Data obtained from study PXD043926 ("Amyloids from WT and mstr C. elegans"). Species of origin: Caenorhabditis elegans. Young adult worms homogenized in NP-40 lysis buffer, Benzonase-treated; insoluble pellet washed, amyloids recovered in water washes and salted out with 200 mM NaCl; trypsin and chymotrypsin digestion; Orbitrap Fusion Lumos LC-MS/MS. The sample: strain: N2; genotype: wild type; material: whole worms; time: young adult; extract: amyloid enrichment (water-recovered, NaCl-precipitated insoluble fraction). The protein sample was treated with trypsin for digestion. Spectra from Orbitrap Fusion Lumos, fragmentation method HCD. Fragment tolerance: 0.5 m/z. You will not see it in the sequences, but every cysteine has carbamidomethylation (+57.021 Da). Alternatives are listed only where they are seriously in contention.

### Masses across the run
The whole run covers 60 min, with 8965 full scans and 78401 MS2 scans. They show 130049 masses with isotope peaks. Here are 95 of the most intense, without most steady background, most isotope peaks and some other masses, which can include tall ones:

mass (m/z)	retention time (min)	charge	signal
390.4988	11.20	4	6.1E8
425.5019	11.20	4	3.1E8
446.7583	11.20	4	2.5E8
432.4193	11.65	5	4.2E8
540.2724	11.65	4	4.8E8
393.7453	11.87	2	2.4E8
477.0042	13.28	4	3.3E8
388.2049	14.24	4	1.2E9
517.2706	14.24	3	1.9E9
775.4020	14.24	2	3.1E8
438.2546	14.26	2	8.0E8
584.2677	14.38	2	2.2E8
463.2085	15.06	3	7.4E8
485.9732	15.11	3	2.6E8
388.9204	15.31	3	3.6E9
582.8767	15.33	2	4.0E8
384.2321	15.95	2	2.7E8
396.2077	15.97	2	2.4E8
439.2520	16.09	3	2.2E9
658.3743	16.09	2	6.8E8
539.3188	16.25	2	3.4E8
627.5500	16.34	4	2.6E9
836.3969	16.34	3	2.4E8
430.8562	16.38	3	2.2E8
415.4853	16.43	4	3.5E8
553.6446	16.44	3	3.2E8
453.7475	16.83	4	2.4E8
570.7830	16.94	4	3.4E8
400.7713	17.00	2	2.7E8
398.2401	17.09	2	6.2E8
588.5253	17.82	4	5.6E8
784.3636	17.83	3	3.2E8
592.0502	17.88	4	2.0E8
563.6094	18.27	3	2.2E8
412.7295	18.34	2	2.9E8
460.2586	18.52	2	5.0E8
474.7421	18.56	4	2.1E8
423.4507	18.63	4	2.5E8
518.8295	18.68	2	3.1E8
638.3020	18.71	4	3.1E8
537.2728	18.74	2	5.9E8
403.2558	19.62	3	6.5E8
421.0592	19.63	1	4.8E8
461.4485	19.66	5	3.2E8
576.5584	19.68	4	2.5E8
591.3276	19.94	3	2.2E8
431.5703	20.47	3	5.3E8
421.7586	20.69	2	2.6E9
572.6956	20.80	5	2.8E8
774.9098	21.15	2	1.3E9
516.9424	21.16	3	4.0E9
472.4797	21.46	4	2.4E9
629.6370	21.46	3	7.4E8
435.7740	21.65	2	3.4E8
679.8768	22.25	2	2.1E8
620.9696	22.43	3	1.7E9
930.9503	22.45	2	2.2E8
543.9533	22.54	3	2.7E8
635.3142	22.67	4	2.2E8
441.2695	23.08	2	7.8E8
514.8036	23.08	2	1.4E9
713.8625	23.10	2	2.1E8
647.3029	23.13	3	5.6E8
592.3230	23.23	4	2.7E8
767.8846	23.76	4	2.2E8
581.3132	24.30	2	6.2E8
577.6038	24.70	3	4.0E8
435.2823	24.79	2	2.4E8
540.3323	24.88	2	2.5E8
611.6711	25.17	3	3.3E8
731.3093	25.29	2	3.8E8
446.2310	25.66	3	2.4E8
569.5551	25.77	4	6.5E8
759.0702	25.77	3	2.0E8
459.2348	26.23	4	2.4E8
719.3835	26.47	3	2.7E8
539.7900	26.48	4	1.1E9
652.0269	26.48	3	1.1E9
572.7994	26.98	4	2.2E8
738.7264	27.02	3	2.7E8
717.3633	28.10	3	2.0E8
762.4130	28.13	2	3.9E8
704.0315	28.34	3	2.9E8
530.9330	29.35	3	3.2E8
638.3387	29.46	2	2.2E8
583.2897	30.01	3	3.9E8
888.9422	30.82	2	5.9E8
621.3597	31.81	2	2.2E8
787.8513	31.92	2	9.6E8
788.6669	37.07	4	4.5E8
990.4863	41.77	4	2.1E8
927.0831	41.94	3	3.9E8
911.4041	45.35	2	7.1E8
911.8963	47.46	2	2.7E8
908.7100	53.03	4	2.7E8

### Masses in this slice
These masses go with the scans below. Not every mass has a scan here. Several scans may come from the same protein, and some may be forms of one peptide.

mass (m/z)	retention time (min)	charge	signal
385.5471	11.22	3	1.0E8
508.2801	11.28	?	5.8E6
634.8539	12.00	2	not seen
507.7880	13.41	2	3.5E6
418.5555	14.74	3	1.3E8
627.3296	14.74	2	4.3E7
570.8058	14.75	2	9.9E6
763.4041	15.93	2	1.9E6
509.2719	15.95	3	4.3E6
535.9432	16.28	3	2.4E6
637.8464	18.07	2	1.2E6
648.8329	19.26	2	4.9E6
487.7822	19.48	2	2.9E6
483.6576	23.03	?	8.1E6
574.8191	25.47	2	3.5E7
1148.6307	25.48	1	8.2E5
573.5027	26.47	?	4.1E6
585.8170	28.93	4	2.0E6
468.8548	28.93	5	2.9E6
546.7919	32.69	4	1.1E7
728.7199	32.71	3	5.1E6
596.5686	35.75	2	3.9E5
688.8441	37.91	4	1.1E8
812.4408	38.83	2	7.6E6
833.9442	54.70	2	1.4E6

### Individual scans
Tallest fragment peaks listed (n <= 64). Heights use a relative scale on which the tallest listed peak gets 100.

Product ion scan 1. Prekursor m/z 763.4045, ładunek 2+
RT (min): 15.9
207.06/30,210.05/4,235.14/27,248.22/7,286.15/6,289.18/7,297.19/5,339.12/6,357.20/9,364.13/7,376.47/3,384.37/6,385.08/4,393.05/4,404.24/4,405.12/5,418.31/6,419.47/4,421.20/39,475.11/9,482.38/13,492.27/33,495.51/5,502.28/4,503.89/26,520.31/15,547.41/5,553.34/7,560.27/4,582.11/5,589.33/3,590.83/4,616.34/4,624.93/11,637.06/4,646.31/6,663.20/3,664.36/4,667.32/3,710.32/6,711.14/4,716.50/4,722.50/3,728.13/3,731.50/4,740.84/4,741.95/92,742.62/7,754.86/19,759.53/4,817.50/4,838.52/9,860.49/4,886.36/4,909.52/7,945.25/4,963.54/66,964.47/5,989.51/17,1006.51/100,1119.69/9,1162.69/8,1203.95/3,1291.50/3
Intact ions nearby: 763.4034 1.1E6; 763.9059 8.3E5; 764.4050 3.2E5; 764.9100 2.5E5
Putative peptide: AYEGVPAKYQK(+43.01)TK
Assignment confidence: probable, 85%
Protein: Large ribosomal subunit protein uL13 (rpl-13A, Q27389)
Peak annotations:
ion	m/z
a(2)	207.06
b(2)	235.14
y(2)	248.22
b(3)	364.13
b(4)	421.20
a(5)	492.27
b(5)-H2O	502.28
y(8)^2	503.89
b(5)	520.31
y(4)	547.41
y(9)^2	553.34
a(6)	589.33
y(5)	710.32
y(6)	838.52
y(7)	909.52
y(8)-NH3	989.51
y(8)	1006.51
y(10)	1162.69

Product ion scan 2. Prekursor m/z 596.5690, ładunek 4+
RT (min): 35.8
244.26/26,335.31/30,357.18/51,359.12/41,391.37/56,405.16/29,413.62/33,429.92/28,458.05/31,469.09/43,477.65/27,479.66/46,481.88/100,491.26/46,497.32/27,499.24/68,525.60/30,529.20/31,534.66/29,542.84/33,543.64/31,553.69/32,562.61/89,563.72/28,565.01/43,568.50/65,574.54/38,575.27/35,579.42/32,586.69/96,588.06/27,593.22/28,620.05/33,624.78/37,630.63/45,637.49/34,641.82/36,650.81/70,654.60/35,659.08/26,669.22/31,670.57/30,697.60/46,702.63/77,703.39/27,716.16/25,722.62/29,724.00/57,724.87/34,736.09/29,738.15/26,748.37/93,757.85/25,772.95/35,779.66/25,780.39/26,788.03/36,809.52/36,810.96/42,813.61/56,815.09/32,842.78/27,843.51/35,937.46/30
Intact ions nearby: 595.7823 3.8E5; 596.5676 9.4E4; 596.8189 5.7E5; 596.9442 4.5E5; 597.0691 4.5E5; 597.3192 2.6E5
Putative peptide: not identified

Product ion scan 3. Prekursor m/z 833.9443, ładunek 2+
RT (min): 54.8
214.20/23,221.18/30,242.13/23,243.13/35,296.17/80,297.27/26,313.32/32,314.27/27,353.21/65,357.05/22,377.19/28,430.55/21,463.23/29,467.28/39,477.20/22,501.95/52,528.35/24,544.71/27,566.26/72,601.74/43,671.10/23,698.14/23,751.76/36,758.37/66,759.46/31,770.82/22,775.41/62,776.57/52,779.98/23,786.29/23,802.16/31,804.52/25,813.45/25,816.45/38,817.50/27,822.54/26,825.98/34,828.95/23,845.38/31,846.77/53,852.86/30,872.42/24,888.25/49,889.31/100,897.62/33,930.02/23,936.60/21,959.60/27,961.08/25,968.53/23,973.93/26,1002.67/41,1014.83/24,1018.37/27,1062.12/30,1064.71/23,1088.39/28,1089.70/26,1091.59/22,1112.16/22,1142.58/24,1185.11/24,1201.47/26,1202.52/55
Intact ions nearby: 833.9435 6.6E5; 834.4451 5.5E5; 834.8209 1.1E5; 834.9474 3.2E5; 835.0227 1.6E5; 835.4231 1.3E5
Putative peptide: IAQYQK(+43.01)IIEALGYN
Assignment confidence: probable, 85%
Protein: Large ribosomal subunit protein uL13 (rpl-13A, Q27389)
Peak annotations:
ion	m/z
y(2)	296.17
b(3)	313.32
y(3)	353.21
b(6)-NH3	758.37
b(6)-NH3 13C	759.46
b(6)	775.41

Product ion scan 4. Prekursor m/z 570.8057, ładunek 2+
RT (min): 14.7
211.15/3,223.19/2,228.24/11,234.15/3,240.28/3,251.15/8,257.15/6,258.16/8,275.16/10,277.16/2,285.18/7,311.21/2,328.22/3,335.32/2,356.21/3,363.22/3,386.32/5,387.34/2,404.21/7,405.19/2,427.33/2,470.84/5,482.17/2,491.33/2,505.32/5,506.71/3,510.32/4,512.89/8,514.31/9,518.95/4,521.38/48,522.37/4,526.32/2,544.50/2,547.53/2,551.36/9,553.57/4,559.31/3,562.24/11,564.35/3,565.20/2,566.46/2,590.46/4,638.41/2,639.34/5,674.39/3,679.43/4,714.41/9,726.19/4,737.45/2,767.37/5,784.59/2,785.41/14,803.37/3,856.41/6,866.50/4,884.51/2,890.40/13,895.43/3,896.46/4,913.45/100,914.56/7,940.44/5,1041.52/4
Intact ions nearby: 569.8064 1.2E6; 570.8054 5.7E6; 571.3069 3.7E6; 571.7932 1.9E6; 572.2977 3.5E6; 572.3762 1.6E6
Putative peptide: VKGAAYFEQK
Assignment confidence: secure, 99%
Protein: Large ribosomal subunit protein uL13 (rpl-13A, Q27389)
Peak annotations:
ion	m/z
b(2)-NH3	211.15
b(2)	228.24
y(2)-NH3	258.16
y(2)	275.16
b(3)	285.18
a(4)	328.22
b(4)	356.21
y(3)	404.21
y(3) 13C	405.19
b(5)	427.33
y(9)^2	521.38
y(4)	551.36
b(6)	590.46
y(5)	714.41
b(7)	737.45
y(6)-H2O	767.37
y(6)	785.41
y(7)	856.41
b(8)	866.50
y(8)-H2O	895.43
y(8)-NH3	896.46
y(8)	913.45
y(8) 13C	914.56
y(9)	1041.52

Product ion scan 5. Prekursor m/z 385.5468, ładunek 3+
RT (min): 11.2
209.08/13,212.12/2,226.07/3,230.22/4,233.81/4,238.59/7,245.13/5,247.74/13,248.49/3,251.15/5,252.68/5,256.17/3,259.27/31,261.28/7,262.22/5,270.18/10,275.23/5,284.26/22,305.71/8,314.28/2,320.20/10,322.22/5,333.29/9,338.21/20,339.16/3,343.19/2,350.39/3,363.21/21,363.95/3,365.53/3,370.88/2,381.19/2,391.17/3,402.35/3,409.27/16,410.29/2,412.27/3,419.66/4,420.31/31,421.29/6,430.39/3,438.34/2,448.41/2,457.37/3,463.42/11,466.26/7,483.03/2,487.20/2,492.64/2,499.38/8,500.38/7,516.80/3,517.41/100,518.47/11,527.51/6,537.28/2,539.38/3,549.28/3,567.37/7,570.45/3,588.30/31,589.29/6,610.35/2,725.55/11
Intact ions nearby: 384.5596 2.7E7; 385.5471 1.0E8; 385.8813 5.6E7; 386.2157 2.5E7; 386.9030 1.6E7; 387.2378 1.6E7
Putative peptide: TKSLHAPSASR
Assignment confidence: secure, 99%
Protein: Large ribosomal subunit protein uL13 (rpl-13A, Q27389)
Peak annotations:
ion	m/z
b(2)	230.22
y(5)^2	259.27
b(5)^2	284.26
y(3)	333.29
y(7)^2	363.21
y(4)	420.31
y(4) 13C	421.29
b(4)	430.39
y(9)^2	463.42
y(5)	517.41
y(5) 13C	518.47
b(5)	567.37
y(6)	588.30
y(6) 13C	589.29
y(7)	725.55

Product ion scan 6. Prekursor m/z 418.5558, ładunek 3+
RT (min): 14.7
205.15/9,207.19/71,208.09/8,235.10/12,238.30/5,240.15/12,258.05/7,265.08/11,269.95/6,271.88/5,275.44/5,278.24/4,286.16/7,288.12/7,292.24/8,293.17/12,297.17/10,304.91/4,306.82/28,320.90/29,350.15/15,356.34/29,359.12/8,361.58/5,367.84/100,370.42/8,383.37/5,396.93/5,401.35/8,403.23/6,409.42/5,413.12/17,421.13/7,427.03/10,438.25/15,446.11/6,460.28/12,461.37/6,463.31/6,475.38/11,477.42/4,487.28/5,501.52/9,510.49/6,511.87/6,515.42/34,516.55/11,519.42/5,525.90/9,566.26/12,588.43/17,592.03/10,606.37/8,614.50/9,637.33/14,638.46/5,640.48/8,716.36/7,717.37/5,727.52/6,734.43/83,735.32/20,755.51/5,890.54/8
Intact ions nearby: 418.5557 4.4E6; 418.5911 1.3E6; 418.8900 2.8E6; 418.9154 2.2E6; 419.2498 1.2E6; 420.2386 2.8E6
Against scan 1, the neutral mass is about 272.15 Da lighter. The peaks in common include scan 1's b(2) and b(4). Shifted by that mass, divided by the ion's charge: scan 1's y(5) to 438.25 (y(3) here), y(6) to 566.26 (y(4) here), y(7) to 637.33 (y(5) here), y(8) to 734.43 (y(6) here), y(8)^2 to 367.84 (y(6)^2 here).
Putative peptide: AYEGVPAKYQK
Assignment confidence: secure, 99%
Protein: Large ribosomal subunit protein uL13 (rpl-13A, Q27389)
Peak annotations:
ion	m/z
a(2)	207.19
b(2)	235.10
y(6)^2	367.84
b(4)-H2O	403.23
b(4)	421.13
y(3)	438.25
y(9)^2	510.49
y(4)	566.26
y(10)^2	592.03
y(5)	637.33
y(5) 13C	638.46
y(6)	734.43
y(6) 13C	735.32
y(8)	890.54

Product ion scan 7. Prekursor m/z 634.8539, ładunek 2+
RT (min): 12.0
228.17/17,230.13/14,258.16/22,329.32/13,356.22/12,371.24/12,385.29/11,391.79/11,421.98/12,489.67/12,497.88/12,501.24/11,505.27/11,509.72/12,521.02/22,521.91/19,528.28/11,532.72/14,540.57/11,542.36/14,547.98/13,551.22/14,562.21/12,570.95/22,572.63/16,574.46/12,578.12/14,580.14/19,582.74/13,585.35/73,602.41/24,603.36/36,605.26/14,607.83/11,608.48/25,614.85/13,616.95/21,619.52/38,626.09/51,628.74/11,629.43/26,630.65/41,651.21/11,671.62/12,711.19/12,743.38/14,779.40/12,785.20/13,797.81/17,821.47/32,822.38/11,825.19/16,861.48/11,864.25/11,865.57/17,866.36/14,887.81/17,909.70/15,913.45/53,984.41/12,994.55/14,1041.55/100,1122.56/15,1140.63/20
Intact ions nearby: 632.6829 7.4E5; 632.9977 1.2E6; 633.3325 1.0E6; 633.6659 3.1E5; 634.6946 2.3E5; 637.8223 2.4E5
Against scan 4, this peptide measures about 128.10 Da heavier. Recurring here: that scan's y(4), y(8) and y(9). Moved by the same mass: scan 4's b(2) to 356.22 (b(3) here), b(7) to 865.57 (b(8) here), b(8) to 994.55 (b(9) here).
Putative peptide: KVKGAAYFEQK
Assignment confidence: uncertain, 55%
Runners-up: VKGAAYFEQKK [outside chance, 35%]
The evidence is split between these peptides.
Peak annotations, assuming the first:
ion	m/z
b(2)	228.17
y(2)-NH3	258.16
b(3)	356.22
a(4)	385.29
y(4)	551.22
y(10)^2	570.95
prec-H2O^2	626.09
b(8)	865.57
y(8)	913.45
b(9)	994.55
y(9)	1041.55
b(10)	1122.56
y(10)	1140.63

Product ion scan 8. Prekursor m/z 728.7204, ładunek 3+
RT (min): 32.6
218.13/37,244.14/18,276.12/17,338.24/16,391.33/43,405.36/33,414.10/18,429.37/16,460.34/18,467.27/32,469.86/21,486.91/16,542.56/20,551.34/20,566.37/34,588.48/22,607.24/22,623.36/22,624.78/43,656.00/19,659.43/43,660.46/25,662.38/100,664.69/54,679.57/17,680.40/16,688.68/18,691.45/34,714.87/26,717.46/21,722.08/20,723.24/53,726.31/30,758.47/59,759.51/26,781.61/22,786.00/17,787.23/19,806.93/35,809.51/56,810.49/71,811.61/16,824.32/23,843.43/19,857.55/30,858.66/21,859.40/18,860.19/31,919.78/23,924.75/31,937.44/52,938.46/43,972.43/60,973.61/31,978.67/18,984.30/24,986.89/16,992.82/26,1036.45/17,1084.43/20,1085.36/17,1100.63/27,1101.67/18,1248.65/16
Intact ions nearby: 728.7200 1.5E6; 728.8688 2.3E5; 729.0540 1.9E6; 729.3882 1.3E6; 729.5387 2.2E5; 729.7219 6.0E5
Putative peptide: LSHEVGWQFQDVVAKLEAK
Assignment confidence: secure, 99%
Protein: Large ribosomal subunit protein uL13 (rpl-13A, Q27389)
Peak annotations:
ion	m/z
y(2)	218.13
b(3)	338.24
b(7)^2	405.36
y(8)^2	429.37
y(4)	460.34
b(4)	467.27
y(9)^2	486.91
b(5)	566.37
y(5)	588.48
b(6)	623.36
y(11)^2	624.78
y(6)	659.43
y(17)^3	662.38
b(11)^2	664.69
y(12)-H2O^2	679.57
y(12)^2	688.68
y(7)	758.47
y(7) 13C	759.51
y(13)^2	781.61
b(7)	809.51
y(8)	857.55
y(8) 13C	858.66
y(15)^2	859.40
b(16)^2	919.78
b(8)	937.44
y(9)	972.43
y(9) 13C	973.61
b(17)^2	984.30
y(17)^2	992.82
y(18)^2	1036.45
b(9)	1084.43
b(9) 13C	1085.36
y(10)	1100.63
y(10) 13C	1101.67

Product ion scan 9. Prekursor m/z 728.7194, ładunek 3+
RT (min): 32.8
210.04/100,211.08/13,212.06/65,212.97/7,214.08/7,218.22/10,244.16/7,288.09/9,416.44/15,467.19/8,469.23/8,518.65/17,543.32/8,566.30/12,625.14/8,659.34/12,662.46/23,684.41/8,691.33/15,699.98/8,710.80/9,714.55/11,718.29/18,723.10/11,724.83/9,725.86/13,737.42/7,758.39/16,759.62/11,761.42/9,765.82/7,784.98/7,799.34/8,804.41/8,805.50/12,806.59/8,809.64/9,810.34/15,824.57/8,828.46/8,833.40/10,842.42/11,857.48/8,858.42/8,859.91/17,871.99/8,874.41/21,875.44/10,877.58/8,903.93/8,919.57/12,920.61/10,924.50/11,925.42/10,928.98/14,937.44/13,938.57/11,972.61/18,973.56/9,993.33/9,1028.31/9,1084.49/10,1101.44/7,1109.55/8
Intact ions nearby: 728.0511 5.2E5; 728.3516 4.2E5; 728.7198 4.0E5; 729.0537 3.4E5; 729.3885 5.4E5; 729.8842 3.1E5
The same precursor as scan 8 and at about the same time. Shared peaks include scan 8's b(5), b(8), b(9), y(2), y(6), y(7), y(8) and y(9).
Putative peptide: LSHEVGWQFQDVVAKLEAK
Assignment confidence: secure, 99%
Protein: Large ribosomal subunit protein uL13 (rpl-13A, Q27389)
Peak annotations:
ion	m/z
y(2)	218.22
b(4)	467.19
b(8)^2	469.23
b(5)	566.30
y(6)	659.34
y(18)^3	691.33
prec-H2O^3	723.10
y(7)	758.39
b(14)^2	799.34
y(14)^2	810.34
y(8)	857.48
y(15)^2	859.91
b(16)^2 or b(8)-H2O	919.57
b(8)	937.44
y(9)	972.61
y(9) 13C	973.56
b(9)	1084.49

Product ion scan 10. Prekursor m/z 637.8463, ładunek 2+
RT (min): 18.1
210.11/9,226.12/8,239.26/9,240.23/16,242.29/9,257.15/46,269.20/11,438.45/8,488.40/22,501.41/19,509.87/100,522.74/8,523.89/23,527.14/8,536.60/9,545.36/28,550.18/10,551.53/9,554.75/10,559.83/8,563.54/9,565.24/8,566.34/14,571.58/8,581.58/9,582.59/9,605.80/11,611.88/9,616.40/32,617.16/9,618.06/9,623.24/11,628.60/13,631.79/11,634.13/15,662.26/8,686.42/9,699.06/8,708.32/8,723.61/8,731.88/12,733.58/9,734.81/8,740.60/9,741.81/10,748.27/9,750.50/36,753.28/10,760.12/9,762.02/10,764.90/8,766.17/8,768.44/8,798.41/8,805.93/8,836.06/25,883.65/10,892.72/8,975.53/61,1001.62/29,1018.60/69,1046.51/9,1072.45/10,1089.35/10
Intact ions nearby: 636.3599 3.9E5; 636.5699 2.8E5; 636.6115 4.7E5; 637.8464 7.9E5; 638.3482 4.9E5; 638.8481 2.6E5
Putative peptide: NAAPK(+43.01)IAQYQK
Assignment confidence: probable, 85%
Protein: Large ribosomal subunit protein uL13 (rpl-13A, Q27389)
Peak annotations:
ion	m/z
b(3)	257.15
y(8)^2	509.87
y(9)^2	545.36
y(4)	566.34
y(6)	750.50
y(8)-NH3	1001.62
y(8)	1018.60

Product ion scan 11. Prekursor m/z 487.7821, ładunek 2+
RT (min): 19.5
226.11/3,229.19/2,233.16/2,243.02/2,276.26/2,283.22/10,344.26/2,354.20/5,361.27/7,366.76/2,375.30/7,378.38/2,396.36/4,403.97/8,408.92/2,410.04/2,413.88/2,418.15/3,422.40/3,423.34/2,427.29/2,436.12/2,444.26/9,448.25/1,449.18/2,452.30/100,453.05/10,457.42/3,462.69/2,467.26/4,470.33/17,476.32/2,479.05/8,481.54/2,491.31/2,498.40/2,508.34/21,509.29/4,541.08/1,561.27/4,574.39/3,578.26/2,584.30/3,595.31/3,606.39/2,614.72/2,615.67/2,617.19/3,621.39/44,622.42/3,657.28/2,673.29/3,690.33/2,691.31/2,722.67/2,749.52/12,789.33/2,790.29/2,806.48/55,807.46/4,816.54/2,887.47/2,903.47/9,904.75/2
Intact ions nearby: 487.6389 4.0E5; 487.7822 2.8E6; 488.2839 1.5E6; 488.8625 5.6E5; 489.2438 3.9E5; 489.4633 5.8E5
Putative peptide: APGKIFWR
Assignment confidence: secure, 99%
Protein: Large ribosomal subunit protein uL13 (rpl-13A, Q27389)
Peak annotations:
ion	m/z
b(3)	226.11
y(2)-NH3	344.26
b(4)	354.20
y(2)	361.27
y(5)^2	375.30
y(6)^2	403.97
y(7)^2	452.30
b(5)	467.26
prec-H2O^2	479.05
y(3)	508.34
y(3) 13C	509.29
y(4)	621.39
y(4) 13C	622.42
y(5)	749.52
y(6)	806.48
y(6) 13C	807.46
y(7)	903.47

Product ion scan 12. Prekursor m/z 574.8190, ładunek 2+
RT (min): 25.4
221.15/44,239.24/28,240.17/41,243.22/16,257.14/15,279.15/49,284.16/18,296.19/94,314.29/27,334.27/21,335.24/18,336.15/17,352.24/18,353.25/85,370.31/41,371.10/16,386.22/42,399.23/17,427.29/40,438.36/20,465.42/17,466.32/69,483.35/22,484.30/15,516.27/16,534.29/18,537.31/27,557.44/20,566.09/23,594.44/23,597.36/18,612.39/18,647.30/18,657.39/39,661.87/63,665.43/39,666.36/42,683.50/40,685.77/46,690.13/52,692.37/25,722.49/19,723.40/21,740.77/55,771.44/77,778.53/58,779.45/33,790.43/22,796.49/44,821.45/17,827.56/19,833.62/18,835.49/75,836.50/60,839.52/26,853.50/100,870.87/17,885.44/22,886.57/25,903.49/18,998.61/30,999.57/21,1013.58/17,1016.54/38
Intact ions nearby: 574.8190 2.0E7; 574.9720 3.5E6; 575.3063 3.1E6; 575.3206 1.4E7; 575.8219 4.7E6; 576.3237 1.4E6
Relative to scan 3, the neutral mass is about 518.25 Da lighter. Shared peaks include scan 3's y(2) and y(3). Moved by the same mass: that scan's b(6) to 257.14 (b(2) here).
Putative peptide: QKIIEALGYN
Assignment confidence: secure, 99%
Protein: Large ribosomal subunit protein uL13 (rpl-13A, Q27389)
Peak annotations:
ion	m/z
b(2)-H2O	239.24
b(2)-NH3	240.17
b(2)	257.14
y(2)	296.19
b(3)-H2O	352.24
y(3)	353.25
b(3)	370.31
b(8)^2	427.29
b(4)-H2O	465.42
y(4)	466.32
b(4)	483.35
y(5)	537.31
prec-H2O^2	566.09
b(5)-H2O	594.44
b(5)	612.39
b(6)-H2O	665.43
y(6)	666.36
b(6)	683.50
b(7)-H2O	778.53
y(7)	779.45
b(7)	796.49
b(8)	853.50
b(9)-H2O	998.61
b(9)	1016.54

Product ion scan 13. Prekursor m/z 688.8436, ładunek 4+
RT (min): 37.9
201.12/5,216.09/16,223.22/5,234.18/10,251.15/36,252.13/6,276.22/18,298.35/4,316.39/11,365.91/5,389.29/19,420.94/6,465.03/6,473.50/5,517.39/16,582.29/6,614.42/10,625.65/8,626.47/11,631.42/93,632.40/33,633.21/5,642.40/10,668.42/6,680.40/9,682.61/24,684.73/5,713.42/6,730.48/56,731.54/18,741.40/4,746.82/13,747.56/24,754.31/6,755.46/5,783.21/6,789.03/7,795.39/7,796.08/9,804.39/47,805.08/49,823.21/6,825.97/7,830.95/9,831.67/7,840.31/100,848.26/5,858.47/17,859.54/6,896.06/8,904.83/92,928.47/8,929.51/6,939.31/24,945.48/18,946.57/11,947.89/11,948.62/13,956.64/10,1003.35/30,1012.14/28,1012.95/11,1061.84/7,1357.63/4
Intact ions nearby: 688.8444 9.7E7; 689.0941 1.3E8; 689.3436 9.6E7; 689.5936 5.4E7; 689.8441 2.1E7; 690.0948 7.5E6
Putative peptide: none found

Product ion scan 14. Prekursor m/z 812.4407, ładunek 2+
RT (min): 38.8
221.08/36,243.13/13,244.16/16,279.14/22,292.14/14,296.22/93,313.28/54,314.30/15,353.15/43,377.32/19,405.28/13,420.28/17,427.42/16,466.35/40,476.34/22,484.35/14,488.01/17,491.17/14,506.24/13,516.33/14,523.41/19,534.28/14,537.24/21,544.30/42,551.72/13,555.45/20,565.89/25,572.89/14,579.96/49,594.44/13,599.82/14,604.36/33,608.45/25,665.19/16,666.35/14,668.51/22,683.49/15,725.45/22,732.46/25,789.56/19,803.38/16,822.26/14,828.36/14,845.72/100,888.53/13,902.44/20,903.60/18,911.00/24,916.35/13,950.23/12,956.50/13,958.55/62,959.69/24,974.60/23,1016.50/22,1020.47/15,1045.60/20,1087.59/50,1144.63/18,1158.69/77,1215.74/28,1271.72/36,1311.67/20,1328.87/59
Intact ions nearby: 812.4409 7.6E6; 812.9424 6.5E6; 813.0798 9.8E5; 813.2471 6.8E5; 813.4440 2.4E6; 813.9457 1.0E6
Against scan 3, the neutral mass is about 43.01 Da lighter. Shared peaks include that scan's b(3), y(2) and y(3). Moved by the same mass: that scan's b(6) to 732.46.
Putative peptide: IAQYQKIIEALGYN
Assignment confidence: secure, 99%
Protein: Large ribosomal subunit protein uL13 (rpl-13A, Q27389)
Peak annotations:
ion	m/z
y(2)-NH3	279.14
y(2)	296.22
b(3)	313.28
y(3)	353.15
y(4)	466.35
b(4)	476.34
y(5)	537.24
b(9)^2	544.30
b(10)^2	579.96
b(5)	604.36
y(6)	666.35
b(6)	732.46
prec-H2O^2	803.38
b(7)	845.72
b(8)	958.55
b(8) 13C	959.69
b(9)	1087.59
b(10)	1158.69
b(11)	1271.72
y(11)	1311.67
b(12)	1328.87

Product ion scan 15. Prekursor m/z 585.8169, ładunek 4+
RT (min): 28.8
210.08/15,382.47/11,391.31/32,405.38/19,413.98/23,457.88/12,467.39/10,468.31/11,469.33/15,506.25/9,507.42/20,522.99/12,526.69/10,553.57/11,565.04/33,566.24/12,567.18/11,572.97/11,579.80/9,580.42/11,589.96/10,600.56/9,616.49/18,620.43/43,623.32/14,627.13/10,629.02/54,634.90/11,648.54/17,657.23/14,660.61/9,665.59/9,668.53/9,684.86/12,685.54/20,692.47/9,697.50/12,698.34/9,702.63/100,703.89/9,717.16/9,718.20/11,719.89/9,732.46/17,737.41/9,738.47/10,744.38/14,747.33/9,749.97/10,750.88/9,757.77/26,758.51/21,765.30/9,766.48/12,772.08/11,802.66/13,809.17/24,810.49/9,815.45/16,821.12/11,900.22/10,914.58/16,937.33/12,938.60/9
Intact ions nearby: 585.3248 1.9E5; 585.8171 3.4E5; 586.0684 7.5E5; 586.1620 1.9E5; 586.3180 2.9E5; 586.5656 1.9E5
Against scan 8, the neutral mass is about 156.10 Da heavier. Recurring here: that scan's b(6), b(7)^2 and b(8). Moved by the same mass, divided by the ion's charge: that scan's y(4) to 616.49 (y(5) here), y(5) to 744.38 (y(6) here), y(6) to 815.45 (y(7) here), y(7) to 914.58 (y(8) here), y(9)^2 to 565.04 (y(10)^2 here).
Putative peptide: LSHEVGWQFQDVVAKLEAKR
Assignment confidence: secure, 99%
Protein: Large ribosomal subunit protein uL13 (rpl-13A, Q27389)
Peak annotations:
ion	m/z
b(7)^2	405.38
b(8)^2	469.33
y(10)^2	565.04
y(5)	616.49
b(6)	623.32
y(11)^2	629.02
y(12)^2	702.63
y(6)	744.38
y(13)^2	766.48
y(7)	815.45
y(8)	914.58
b(8)	937.33

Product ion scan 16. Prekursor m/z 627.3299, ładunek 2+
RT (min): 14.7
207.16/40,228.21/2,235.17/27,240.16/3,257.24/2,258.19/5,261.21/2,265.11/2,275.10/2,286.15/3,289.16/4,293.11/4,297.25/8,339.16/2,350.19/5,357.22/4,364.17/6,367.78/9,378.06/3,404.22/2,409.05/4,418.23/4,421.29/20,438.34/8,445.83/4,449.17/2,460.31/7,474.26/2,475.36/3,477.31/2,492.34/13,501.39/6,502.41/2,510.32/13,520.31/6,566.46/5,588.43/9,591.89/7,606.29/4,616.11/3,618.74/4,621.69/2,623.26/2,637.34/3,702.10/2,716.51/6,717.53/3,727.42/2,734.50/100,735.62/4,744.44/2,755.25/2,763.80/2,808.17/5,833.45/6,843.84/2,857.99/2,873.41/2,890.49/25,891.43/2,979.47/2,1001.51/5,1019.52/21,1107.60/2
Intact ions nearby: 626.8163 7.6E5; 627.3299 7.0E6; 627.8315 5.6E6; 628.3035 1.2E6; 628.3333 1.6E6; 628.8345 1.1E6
The same neutral mass as scan 6, in a different charge state and at about the same time. The peaks in common include that scan's y(3), y(4), y(5), y(6), y(6)^2, y(8), y(9)^2 and y(10)^2.
Putative peptide: AYEGVPAKYQK
Assignment confidence: secure, 99%
Protein: Large ribosomal subunit protein uL13 (rpl-13A, Q27389)
Peak annotations:
ion	m/z
a(2)	207.16
b(2)	235.17
y(2)-NH3	258.19
y(2)	275.10
b(3)	364.17
y(6)^2	367.78
b(4)	421.29
y(3)	438.34
y(8)^2	445.83
a(5)	492.34
y(9)^2	510.32
b(5)	520.31
y(4)	566.46
y(10)^2	591.89
y(5)	637.34
y(6)-H2O	716.51
y(6)	734.50
y(6) 13C	735.62
y(7)	833.45
y(8)	890.49
y(8) 13C	891.43
y(9)-H2O	1001.51
y(9)	1019.52
b(10)	1107.60

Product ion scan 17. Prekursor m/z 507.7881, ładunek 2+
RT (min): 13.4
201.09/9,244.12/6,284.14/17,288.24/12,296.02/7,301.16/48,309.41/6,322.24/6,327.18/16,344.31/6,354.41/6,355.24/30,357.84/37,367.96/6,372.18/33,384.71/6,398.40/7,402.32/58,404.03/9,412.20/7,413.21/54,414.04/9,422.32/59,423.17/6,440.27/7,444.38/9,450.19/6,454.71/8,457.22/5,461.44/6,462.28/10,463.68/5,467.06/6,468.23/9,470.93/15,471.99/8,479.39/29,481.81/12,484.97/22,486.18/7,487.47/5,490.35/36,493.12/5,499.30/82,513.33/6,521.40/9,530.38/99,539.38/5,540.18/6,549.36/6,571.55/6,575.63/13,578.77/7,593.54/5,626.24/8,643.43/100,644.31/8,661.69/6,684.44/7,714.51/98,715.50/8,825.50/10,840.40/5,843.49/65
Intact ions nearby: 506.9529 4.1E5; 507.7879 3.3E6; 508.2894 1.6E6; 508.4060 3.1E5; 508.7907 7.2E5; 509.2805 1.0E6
Putative peptide: GNEALKNLR
Assignment confidence: secure, 99%
Protein: Large ribosomal subunit protein uL13 (rpl-13A, Q27389)
Peak annotations:
ion	m/z
b(3)-NH3	284.14
y(2)	288.24
b(3)	301.16
y(5)^2	322.24
y(6)^2	357.84
b(4)	372.18
y(3)	402.32
y(7)^2	422.32
b(5)-NH3	468.23
y(8)^2	479.39
y(4)-NH3	513.33
y(4)	530.38
y(5)	643.43
y(5) 13C	644.31
y(6)	714.51
y(6) 13C	715.50
y(7)-H2O	825.50
b(8)	840.40
y(7)	843.49

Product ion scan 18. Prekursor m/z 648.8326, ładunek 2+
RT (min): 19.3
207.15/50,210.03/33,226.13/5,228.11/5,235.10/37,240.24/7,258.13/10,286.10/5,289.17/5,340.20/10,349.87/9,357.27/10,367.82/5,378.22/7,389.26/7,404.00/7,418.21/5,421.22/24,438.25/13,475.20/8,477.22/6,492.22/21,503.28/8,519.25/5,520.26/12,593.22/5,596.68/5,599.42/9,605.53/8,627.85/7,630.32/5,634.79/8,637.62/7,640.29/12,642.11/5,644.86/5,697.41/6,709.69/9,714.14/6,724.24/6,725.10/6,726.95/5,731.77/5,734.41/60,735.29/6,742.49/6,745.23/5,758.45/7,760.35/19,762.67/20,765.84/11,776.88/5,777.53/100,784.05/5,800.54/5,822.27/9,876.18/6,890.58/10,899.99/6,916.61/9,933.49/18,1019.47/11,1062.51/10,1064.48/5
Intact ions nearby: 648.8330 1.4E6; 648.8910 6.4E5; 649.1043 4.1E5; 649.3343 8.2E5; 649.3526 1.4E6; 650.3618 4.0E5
Relative to scan 6, this peptide measures about 43.01 Da heavier. Recurring here: scan 6's b(2), b(4) and y(3). Shifted by that mass, divided by the ion's charge: scan 6's y(6) to 777.53, y(6)^2 to 389.26, y(8) to 933.49.
Putative peptide: AYEGVPAK(+43.01)YQK
Assignment confidence: favoured, 80%
Protein: Large ribosomal subunit protein uL13 (rpl-13A, Q27389), if the peptide is right
Peak annotations:
ion	m/z
a(2)	207.15
b(2)	235.10
y(2)-NH3	258.13
y(6)^2	389.26
b(4)	421.22
y(3)	438.25
a(5)	492.22
b(5)	520.26
y(6)-NH3	760.35
y(6)	777.53
y(8)	933.49
y(9)	1062.51

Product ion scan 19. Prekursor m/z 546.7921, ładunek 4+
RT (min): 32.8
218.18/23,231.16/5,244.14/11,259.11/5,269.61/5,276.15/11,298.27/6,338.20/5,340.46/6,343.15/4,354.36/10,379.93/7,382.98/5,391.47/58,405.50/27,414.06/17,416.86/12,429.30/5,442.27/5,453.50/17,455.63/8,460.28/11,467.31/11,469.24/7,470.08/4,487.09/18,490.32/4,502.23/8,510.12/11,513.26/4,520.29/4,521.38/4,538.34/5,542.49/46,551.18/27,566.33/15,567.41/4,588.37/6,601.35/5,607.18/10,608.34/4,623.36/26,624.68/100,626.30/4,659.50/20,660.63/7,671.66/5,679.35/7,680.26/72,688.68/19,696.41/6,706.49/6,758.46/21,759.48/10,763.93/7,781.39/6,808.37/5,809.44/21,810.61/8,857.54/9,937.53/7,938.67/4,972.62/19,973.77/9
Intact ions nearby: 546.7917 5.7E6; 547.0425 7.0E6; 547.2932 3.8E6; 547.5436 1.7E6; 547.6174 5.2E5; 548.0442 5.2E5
Same neutral mass as scan 8, in a different charge state and at about the same time. Recurring here: that scan's y(6), y(7), y(8), y(8)^2, y(9), y(9)^2, y(11)^2 and y(12)^2.
Putative peptide: LSHEVGWQFQDVVAKLEAK
Assignment confidence: secure, 99%
Protein: Large ribosomal subunit protein uL13 (rpl-13A, Q27389)
Peak annotations:
ion	m/z
y(2)	218.18
b(3)	338.20
b(7)^2	405.50
y(11)^3	416.86
y(8)^2	429.30
y(4)-H2O	442.27
y(4)	460.28
b(4)	467.31
b(8)^2	469.24
y(9)^2	487.09
a(5)	538.34
prec-H2O^4	542.49
y(10)^2	551.18
b(5)	566.33
b(5) 13C	567.41
y(5)	588.37
b(10)^2	607.18
b(6)	623.36
y(11)^2	624.68
y(6)	659.50
y(6) 13C	660.63
b(18)^3	680.26
y(12)^2	688.68
y(7)	758.46
y(7) 13C	759.48
b(7)	809.44
b(7) 13C	810.61
y(8)	857.54
b(8)	937.53
b(8) 13C	938.67
y(9)	972.62
y(9) 13C	973.77

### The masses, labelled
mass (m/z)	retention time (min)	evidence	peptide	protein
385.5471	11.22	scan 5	TKSLHAPSASR	rpl-13A
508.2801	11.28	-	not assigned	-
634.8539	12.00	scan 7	KVKGAAYFEQK (uncertain)	-
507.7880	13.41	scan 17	GNEALKNLR	rpl-13A
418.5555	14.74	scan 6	AYEGVPAKYQK	rpl-13A
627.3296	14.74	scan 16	AYEGVPAKYQK	rpl-13A
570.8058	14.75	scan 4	VKGAAYFEQK	rpl-13A
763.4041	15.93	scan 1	AYEGVPAKYQK(+43.01)TK	rpl-13A
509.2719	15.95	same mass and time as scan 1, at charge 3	AYEGVPAKYQK(+43.01)TK	rpl-13A
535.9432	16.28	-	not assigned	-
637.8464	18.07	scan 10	NAAPK(+43.01)IAQYQK	rpl-13A
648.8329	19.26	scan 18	AYEGVPAK(+43.01)YQK (uncertain)	rpl-13A, if the peptide is right
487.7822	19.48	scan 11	APGKIFWR	rpl-13A
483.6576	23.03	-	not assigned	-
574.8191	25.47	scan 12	QKIIEALGYN	rpl-13A
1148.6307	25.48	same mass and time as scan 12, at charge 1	QKIIEALGYN	rpl-13A
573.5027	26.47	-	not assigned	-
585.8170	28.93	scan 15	LSHEVGWQFQDVVAKLEAKR	rpl-13A
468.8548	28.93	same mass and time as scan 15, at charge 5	LSHEVGWQFQDVVAKLEAKR	rpl-13A
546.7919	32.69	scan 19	LSHEVGWQFQDVVAKLEAK	rpl-13A
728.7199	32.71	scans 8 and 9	LSHEVGWQFQDVVAKLEAK	rpl-13A
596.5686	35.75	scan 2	not assigned	-
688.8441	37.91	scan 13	not assigned	-
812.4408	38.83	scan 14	IAQYQKIIEALGYN	rpl-13A
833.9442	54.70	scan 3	IAQYQK(+43.01)IIEALGYN	rpl-13A

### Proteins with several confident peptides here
- Scans 1, 3, 4, 5, 6, 8, 9, 10, 11, 12, 14, 15, 16, 17 and 19: 11 peptides of Large ribosomal subunit protein uL13 (rpl-13A, Q27389). These scans cover residues 76-83, 96-126, 141-160, 162-171 and 184-202 of its 202 residues. Scan 18 may belong here too.